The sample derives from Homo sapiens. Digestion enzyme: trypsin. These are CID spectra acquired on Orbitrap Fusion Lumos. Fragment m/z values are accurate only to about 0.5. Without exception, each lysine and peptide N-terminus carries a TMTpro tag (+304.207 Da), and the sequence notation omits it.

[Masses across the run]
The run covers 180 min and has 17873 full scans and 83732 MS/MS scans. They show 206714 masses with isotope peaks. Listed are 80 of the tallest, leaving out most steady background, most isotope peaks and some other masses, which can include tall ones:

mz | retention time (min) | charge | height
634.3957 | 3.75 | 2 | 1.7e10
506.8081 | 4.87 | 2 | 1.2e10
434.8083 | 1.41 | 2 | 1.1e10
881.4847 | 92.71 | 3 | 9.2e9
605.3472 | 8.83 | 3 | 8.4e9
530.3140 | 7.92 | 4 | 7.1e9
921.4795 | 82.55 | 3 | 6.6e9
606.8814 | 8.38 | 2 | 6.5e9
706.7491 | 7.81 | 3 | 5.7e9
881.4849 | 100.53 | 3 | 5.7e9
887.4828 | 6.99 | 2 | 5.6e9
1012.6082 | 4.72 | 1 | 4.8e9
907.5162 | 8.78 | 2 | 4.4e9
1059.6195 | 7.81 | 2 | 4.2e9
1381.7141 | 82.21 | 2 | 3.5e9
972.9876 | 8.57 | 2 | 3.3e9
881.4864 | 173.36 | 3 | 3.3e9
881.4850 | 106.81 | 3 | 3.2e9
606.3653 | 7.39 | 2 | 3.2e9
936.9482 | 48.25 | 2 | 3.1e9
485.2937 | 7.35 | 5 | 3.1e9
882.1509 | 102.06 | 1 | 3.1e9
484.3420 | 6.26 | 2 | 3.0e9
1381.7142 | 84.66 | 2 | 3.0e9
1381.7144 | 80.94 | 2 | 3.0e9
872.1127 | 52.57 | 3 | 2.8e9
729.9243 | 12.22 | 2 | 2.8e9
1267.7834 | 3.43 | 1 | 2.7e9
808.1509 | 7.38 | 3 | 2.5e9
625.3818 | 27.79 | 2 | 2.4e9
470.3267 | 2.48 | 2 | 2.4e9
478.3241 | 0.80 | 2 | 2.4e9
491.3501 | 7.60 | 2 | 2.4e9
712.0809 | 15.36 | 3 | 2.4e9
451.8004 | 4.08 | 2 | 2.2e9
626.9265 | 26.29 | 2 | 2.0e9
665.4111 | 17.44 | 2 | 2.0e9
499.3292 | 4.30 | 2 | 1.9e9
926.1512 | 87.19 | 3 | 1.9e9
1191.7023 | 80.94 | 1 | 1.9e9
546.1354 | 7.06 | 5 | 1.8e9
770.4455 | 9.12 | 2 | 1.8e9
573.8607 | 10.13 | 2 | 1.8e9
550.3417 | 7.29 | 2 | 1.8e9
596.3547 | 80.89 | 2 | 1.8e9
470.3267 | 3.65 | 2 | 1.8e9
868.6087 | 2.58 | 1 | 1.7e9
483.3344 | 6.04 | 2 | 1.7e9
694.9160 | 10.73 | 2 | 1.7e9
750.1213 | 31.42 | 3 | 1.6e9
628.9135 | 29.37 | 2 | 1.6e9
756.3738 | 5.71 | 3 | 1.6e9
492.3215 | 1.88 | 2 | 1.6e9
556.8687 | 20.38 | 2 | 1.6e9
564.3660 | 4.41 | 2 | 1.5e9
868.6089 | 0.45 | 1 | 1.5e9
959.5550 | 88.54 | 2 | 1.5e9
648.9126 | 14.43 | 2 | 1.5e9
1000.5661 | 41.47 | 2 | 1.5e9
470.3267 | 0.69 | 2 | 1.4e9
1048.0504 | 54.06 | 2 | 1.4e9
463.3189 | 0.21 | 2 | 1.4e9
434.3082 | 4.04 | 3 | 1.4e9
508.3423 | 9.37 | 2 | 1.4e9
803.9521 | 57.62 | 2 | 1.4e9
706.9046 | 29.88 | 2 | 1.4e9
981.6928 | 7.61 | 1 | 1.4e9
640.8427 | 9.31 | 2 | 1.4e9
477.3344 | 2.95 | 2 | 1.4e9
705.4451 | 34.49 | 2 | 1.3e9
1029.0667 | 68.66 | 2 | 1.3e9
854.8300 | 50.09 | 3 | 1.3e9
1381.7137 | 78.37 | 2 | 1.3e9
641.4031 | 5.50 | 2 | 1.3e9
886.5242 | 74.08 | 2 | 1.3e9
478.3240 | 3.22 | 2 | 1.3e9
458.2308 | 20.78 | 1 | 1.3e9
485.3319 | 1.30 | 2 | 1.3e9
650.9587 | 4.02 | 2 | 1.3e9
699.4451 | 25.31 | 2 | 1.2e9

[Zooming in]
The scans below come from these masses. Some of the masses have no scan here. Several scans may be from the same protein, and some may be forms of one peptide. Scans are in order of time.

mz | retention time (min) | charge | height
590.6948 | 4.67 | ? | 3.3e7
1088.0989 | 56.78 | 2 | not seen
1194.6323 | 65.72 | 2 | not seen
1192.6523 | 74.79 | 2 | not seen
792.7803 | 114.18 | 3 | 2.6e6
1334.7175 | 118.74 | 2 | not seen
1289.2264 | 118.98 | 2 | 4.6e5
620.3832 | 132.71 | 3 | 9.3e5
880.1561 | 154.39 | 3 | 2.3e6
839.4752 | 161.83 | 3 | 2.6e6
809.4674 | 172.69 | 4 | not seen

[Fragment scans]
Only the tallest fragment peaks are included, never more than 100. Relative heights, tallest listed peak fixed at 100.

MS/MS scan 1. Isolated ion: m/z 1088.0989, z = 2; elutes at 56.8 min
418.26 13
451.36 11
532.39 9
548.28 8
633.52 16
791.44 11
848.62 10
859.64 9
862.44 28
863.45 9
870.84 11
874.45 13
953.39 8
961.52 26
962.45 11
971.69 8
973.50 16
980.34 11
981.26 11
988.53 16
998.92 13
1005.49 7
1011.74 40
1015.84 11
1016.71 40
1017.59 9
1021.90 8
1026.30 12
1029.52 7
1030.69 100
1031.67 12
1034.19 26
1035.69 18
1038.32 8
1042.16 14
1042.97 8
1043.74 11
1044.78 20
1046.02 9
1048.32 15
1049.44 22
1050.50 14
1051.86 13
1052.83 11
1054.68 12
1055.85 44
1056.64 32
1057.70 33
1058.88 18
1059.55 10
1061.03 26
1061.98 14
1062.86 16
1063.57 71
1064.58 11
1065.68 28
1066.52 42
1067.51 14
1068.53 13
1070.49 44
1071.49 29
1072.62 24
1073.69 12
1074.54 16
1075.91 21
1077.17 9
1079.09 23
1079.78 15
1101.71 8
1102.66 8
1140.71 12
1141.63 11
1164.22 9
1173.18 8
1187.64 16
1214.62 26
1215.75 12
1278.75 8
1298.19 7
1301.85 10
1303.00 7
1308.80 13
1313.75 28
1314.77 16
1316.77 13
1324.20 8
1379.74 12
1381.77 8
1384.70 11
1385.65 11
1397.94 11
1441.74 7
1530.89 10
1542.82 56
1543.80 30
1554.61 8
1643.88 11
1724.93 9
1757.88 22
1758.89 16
Peak labels:
y8	791.44
y9 +A	862.44
y10 +V	961.52
y11 +I	1074.54
y12 +L	1187.64
y13 +E	1316.77
y15 +PE	1542.82
y16 +T	1643.88
y17 +N	1757.88
b1 +L	418.26
b2 +N	532.39
b3 +T	633.52
b6 +PEE	988.53
b7 +L	1101.71
b8 +I	1214.62
b9 +V	1313.75
b11 +AG	1441.74
precursor-H2O++	1079.09
y9 iso1	863.45
y10 iso1	962.45
b8 iso1	1215.75
b9 iso1	1314.77
y15 iso1	1543.80
y17 iso1	1758.89
Peptide call: LNTPEELIVAGSQSGSIR - 99%

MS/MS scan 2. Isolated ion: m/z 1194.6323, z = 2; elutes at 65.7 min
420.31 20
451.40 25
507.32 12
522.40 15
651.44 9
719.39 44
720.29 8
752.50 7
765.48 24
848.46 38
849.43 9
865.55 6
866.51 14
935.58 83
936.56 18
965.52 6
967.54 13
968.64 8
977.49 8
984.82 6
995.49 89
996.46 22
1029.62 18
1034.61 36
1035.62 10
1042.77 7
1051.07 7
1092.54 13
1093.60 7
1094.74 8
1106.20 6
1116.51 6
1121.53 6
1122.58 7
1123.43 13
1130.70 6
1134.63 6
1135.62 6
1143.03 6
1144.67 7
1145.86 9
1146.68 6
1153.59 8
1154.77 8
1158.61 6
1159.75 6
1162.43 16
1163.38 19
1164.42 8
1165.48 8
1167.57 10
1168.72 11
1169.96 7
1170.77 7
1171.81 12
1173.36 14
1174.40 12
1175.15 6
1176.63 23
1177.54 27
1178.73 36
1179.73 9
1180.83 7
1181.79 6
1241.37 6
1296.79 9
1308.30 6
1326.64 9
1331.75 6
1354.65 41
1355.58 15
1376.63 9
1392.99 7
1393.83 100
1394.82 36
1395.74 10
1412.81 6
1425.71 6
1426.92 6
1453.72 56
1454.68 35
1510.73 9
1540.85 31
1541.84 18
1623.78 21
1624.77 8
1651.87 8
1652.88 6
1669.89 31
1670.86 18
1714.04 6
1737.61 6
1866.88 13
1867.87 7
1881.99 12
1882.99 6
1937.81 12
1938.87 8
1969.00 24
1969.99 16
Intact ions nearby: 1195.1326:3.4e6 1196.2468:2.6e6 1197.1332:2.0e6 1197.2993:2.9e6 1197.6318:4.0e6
Peak labels:
y1 +K	451.40
y2 +A	522.40
y3 +E	651.44
y4 +N	765.48
y6 +GI	935.58
y7 +V	1034.61
y9 +VY	1296.79
y10 +P	1393.83
y11 +F	1540.85
y12 +E	1669.89
y14 +PD	1881.99
y15 +S	1969.00
b1 +D	420.31
b2 +S	507.32
b4 +PD	719.39
b5 +E	848.46
b6 +F	995.49
b7 +P	1092.54
b9 +VY	1354.65
b10 +V	1453.72
b11 +G	1510.73
b12 +I	1623.78
b14 +NE	1866.88
y12-H2O	1651.87
b6-H2O	977.49
a6	967.54
a9	1326.64
a10	1425.71
b4 iso1	720.29
b5 iso1	849.43
y6 iso1	936.56
b6 iso1	996.46
y7 iso1	1035.62
b7 iso1	1093.60
b9 iso1	1355.58
y10 iso1	1394.82
b10 iso1	1454.68
y11 iso1	1541.84
b12 iso1	1624.77
y12 iso1	1670.86
b14 iso1	1867.87
y14 iso1	1882.99
y15 iso1	1969.99
Peptide call: DSPDEFPVYVGINEAK - 99%

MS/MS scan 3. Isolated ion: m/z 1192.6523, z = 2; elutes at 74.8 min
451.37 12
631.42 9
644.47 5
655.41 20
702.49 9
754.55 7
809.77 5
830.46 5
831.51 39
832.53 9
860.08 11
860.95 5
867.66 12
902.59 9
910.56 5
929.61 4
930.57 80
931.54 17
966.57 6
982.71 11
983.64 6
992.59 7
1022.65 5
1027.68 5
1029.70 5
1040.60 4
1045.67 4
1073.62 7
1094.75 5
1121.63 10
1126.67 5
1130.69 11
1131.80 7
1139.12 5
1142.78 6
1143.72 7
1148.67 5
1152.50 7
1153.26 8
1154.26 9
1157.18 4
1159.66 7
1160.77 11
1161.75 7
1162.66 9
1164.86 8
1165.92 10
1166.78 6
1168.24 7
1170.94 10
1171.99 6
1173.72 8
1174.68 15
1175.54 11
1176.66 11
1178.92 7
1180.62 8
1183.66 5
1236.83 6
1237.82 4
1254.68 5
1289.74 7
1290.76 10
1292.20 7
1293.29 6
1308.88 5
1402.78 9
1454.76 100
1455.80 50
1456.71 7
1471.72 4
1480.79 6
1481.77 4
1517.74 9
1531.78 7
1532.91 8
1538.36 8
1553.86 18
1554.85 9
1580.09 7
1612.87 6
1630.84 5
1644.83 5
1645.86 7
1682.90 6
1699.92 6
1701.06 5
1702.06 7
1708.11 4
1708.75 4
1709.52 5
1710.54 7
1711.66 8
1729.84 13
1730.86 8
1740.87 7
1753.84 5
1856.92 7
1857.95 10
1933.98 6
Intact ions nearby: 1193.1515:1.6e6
Peak labels:
y1 +K	451.37
y3 +GF	655.41
y4 +V	754.55
y5 +L	867.66
y6 +D	982.71
y10	1454.76
y11 +V	1553.86
y12 +E	1682.90
b4	631.42
b5 +A	702.49
b6 +E	831.51
b7 +V	930.57
b8 +P	1027.68
b11 +YPD	1402.78
b12 +D	1517.74
b13 +L	1630.84
b14 +V	1729.84
b16 +GF	1933.98
b13-H2O	1612.87
a7	902.59
a9	1162.66
precursor-H2O++	1183.66
b6 iso1	832.53
b7 iso1	931.54
y6 iso1	983.64
y10 iso1	1455.80
y11 iso1	1554.85
b14 iso1	1730.86
Peptide call: GPATAEVPYPDDLVGFK - 99%

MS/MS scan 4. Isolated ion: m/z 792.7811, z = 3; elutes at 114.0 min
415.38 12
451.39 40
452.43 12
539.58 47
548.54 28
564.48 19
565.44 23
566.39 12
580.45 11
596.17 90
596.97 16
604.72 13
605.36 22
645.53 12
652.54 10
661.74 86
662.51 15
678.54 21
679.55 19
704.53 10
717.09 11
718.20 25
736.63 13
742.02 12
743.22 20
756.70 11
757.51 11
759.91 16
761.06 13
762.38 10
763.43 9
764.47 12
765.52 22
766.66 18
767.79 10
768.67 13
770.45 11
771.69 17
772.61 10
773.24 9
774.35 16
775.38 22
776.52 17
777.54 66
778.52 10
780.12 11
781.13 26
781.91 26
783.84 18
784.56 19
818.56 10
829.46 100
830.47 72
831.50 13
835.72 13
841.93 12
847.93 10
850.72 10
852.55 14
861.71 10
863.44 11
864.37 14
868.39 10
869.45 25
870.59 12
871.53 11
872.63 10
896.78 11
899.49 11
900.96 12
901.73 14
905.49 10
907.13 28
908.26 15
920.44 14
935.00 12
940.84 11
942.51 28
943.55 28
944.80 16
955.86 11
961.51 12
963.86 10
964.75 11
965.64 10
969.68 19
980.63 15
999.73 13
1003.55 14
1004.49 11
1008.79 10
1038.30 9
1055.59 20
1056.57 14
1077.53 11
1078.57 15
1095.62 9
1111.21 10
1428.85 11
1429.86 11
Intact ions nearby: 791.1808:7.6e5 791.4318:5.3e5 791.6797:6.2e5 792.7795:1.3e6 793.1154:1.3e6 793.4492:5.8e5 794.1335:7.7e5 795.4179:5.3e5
Peak labels:
y6	829.46
y7 +L	942.51
y8 +L	1055.59
b2 +FL	565.44
b3 +L	678.54
b4 +S	765.52
b7 +DQS	1095.62
b9++ +LL	661.74
b10++ +L	718.20
b8-H2O++	596.17
a6	980.63
y8 iso1	1056.57
Peptide call: FLLSDQSLLLLPEYHQR - 90%

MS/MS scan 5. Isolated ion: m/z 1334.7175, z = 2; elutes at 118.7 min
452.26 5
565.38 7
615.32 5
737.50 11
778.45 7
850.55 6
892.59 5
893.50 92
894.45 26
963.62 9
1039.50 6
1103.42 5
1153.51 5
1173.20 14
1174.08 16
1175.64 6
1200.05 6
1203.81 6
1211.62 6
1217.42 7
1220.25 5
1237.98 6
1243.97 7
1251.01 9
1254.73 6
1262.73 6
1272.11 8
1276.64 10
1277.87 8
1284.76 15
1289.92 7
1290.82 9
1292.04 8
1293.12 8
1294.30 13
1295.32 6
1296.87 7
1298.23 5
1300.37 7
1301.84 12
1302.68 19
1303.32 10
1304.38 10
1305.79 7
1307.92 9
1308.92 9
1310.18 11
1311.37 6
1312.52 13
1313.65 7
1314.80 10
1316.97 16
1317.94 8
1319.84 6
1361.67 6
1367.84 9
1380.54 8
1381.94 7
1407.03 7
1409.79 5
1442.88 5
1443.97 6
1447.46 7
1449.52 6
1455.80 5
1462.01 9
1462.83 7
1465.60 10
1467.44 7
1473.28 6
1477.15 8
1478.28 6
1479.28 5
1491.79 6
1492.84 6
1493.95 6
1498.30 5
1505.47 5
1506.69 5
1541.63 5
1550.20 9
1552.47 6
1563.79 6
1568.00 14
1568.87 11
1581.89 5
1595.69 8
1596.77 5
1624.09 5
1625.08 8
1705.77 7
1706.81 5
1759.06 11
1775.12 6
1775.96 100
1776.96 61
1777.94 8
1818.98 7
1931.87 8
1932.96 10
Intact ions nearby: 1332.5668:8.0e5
Peak labels:
y2 +NK	565.38
y4 +GD	737.50
y5 +I	850.55
y6 +I	963.62
y9 +QTI	1305.79
y11 +EF	1581.89
y13 +PP	1775.96
b1 +F	452.26
b2 +Y	615.32
b3 +Y	778.45
b4 +D	893.50
b9	1491.79
b11 +TI	1705.77
b12 +I	1818.98
b13 +I	1931.87
y13-NH3	1759.06
b4 iso1	894.45
b9 iso1	1492.84
b11 iso1	1706.81
y13 iso1	1776.96
b13 iso1	1932.96
Peptide call: FYYDPPEFQTIIIGDNK - 90%

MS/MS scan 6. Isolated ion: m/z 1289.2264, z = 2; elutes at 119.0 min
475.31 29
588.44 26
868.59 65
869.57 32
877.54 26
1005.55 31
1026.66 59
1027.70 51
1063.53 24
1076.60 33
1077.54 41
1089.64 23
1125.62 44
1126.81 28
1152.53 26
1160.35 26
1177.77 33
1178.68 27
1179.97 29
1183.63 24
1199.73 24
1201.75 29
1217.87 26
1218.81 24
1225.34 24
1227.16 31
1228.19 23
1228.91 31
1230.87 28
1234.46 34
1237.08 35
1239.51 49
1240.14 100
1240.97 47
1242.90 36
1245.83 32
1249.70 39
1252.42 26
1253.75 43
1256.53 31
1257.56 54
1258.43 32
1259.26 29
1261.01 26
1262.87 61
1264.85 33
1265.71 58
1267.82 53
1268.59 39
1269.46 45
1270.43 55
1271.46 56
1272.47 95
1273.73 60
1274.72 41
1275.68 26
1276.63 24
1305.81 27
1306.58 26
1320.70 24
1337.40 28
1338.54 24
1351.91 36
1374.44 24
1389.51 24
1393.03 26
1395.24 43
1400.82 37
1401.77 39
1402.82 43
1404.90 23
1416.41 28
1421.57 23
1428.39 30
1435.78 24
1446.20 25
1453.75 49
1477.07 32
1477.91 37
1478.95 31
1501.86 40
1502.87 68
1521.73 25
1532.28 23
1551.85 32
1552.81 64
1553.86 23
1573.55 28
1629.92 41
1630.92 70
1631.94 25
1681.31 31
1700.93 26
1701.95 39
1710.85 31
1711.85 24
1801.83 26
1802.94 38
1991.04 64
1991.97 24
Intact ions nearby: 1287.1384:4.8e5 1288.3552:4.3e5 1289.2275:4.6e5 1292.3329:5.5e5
Peak labels:
y8	868.59
y10 +GT	1026.66
y11 +V	1125.62
y12 +F	1272.47
y14 +GA	1400.82
y15 +T	1501.86
y17 +GA	1629.92
y18 +A	1700.93
y19 +T	1801.83
b2 +AV	475.31
b3 +I	588.44
b6 +GMT	877.54
b8 +AG	1005.55
b9 +A	1076.60
b10 +T	1177.77
b11 +G	1234.46
b12 +A	1305.81
b14 +FV	1551.85
y8 iso1	869.57
y11 iso1	1126.81
b10 iso1	1178.68
y14 iso1	1401.77
Peptide call: AVIGMTAGATGAFVGTPAEVALIR - 90%

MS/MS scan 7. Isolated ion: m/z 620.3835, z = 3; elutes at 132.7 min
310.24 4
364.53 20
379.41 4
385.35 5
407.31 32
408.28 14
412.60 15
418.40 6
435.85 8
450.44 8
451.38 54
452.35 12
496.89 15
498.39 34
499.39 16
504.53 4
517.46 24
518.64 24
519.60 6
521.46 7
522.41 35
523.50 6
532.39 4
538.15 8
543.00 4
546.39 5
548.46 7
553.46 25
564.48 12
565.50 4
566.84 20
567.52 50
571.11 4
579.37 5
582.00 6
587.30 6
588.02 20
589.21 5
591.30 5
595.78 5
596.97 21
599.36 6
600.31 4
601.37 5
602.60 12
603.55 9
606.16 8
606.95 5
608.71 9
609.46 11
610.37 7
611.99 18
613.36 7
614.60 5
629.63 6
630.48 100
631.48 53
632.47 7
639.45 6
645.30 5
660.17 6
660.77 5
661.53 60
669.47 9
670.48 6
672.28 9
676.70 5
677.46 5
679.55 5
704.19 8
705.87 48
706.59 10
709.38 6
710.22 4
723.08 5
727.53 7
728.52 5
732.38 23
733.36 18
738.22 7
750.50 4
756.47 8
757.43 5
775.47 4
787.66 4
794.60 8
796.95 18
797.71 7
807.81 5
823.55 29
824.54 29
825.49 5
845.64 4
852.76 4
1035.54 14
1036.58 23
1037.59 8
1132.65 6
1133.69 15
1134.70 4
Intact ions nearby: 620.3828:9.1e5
Peak labels:
y3 +PLR	385.35
y4 +L	498.39
y5 +D	613.36
y7 +PL	823.55
y7++	412.60
y9 +PD	1035.54
y10 +P	1132.65
y10++	566.84
b1 +L	418.40
b2 +V	517.46
b3 +L	630.48
b4 +P	727.53
b7 +PPD	1036.58
b8 +P	1133.69
b8++	567.52
y9++ or b7++	518.64
y12++ or b10-H2O++	672.28
b3 iso1	631.48
b7 iso1	1037.59
b8 iso1	1134.70
Peptide call: LVLPPPDPLDLPLR - 99%

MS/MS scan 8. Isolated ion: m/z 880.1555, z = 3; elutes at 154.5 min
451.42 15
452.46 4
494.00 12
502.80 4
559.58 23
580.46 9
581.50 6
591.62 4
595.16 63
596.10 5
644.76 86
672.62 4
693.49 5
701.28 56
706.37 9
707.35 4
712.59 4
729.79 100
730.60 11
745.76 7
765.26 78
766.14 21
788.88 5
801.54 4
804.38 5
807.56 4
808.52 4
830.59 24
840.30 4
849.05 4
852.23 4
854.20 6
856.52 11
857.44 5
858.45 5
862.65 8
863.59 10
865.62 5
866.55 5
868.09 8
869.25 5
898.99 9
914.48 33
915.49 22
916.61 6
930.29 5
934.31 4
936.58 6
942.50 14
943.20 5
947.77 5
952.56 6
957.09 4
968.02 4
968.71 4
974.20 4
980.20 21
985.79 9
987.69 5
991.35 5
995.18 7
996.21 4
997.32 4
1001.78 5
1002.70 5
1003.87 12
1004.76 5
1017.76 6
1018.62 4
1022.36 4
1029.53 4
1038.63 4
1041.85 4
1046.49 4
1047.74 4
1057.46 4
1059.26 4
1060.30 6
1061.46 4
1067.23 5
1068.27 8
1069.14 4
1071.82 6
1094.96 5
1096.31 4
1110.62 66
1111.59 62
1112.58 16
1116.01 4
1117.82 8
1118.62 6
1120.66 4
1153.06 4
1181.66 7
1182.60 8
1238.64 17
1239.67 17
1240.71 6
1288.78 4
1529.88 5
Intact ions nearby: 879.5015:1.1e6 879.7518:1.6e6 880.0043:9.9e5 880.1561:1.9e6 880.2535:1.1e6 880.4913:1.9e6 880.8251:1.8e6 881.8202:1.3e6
Peak labels:
y8	914.48
y10 +PV	1110.62
y11 +A	1181.66
y12 +G	1238.64
b7++	559.58
b8++ +A	595.16
b11++ +VLG	729.79
b12++ +A	765.26
b17-H2O++	1003.87
y8 iso1	915.49
Peptide call: TDPWSLLAVLGAPVPSDLQAQR - 90%

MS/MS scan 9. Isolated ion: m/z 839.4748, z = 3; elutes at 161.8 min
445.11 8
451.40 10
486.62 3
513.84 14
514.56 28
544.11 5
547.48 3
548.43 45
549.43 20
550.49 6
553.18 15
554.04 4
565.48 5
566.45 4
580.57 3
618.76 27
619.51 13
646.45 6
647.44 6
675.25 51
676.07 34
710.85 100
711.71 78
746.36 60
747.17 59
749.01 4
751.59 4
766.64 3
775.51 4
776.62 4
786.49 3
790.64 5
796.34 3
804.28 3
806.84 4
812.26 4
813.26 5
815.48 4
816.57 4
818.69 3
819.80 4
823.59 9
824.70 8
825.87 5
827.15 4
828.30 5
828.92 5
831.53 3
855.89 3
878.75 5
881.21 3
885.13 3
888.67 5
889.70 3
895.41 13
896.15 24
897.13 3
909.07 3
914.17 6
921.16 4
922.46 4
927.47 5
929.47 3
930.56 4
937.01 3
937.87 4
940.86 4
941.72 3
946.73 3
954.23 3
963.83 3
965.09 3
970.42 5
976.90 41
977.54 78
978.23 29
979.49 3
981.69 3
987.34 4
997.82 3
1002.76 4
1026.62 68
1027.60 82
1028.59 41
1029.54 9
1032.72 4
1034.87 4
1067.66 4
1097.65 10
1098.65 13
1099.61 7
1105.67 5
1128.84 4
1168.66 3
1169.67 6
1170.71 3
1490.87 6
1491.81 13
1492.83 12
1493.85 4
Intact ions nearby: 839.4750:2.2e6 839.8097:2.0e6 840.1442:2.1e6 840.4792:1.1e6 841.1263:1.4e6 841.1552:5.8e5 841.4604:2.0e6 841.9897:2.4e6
Peak labels:
y6	646.45
y9 +PSV	929.47
y10 +P	1026.62
y10++	513.84
y11 +A	1097.65
y12 +A	1168.66
y19++	976.90
b2 +FL	565.48
b4 +PL	775.51
b5 +I	888.67
b7++ +TD	553.18
b10++ +MLA	710.85
b11 +A	1490.87
b11++	746.36
b5 iso1	889.70
Peptide call: FLPLITDMLAAPPSVGVDISR - 90%

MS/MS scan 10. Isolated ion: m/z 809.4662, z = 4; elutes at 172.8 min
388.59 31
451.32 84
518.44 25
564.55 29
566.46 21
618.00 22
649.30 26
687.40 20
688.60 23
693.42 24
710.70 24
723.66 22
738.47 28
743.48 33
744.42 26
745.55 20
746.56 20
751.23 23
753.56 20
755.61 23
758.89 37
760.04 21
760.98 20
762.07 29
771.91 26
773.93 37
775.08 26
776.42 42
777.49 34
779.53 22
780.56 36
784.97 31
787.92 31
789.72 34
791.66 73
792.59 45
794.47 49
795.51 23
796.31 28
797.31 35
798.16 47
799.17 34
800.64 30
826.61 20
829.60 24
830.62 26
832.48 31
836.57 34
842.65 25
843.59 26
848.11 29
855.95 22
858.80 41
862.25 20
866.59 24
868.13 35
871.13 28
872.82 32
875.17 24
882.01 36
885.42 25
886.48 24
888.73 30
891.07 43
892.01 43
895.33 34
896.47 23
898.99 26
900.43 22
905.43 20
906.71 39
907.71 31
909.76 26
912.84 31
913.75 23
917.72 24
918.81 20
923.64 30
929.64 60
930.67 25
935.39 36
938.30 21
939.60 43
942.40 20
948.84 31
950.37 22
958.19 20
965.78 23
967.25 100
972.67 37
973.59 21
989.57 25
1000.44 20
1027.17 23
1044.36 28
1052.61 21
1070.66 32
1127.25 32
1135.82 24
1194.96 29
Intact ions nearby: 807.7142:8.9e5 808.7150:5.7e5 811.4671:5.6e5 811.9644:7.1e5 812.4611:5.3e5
Peak labels:
y1 +K	451.32
y3 +NQ	693.42
y5 +IV	905.43
y12++	829.60
y14++ +LS	929.64
y16++ +ND	1044.36
b5	794.47
b13++	789.72
b16++ +VVV	938.30
b5 iso1	795.51
Peptide call: TSVDSAVAINDLSVVVDLLNIVNQK - 99%

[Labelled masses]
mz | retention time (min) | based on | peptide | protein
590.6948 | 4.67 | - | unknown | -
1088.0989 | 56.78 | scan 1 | LNTPEELIVAGSQSGSIR | KATNB1
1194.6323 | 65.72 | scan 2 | DSPDEFPVYVGINEAK | HPF1
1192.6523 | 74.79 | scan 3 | GPATAEVPYPDDLVGFK | SKIC2
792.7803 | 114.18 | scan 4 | FLLSDQSLLLLPEYHQR | SKIC2
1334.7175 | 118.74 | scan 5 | FYYDPPEFQTIIIGDNK | HPF1
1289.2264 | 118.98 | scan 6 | AVIGMTAGATGAFVGTPAEVALIR | SLC25A11
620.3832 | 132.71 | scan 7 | LVLPPPDPLDLPLR | SKIC2
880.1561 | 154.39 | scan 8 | TDPWSLLAVLGAPVPSDLQAQR | SKIC2
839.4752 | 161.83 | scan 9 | FLPLITDMLAAPPSVGVDISR | KATNB1
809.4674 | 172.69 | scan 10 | TSVDSAVAINDLSVVVDLLNIVNQK | KATNB1

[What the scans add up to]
- Scans 1, 9 and 10: 3 peptides of Katanin p80 WD40 repeat-containing subunit B1 (KATNB1, Q9BVA0). These scans cover residues 71-88, 523-547 and 589-609 of its 655 residues.
- Scans 2 and 5: 2 peptides of Histone PARylation factor 1 (HPF1, Q9NWY4). These scans cover residues 108-124 and 134-149 of its 346 residues.
- Scans 3, 4, 7 and 8: 4 peptides of Superkiller complex protein 2 (SKIC2, Q15477). These scans cover residues 7-20, 85-106, 889-905 and 1042-1058 of its 1246 residues.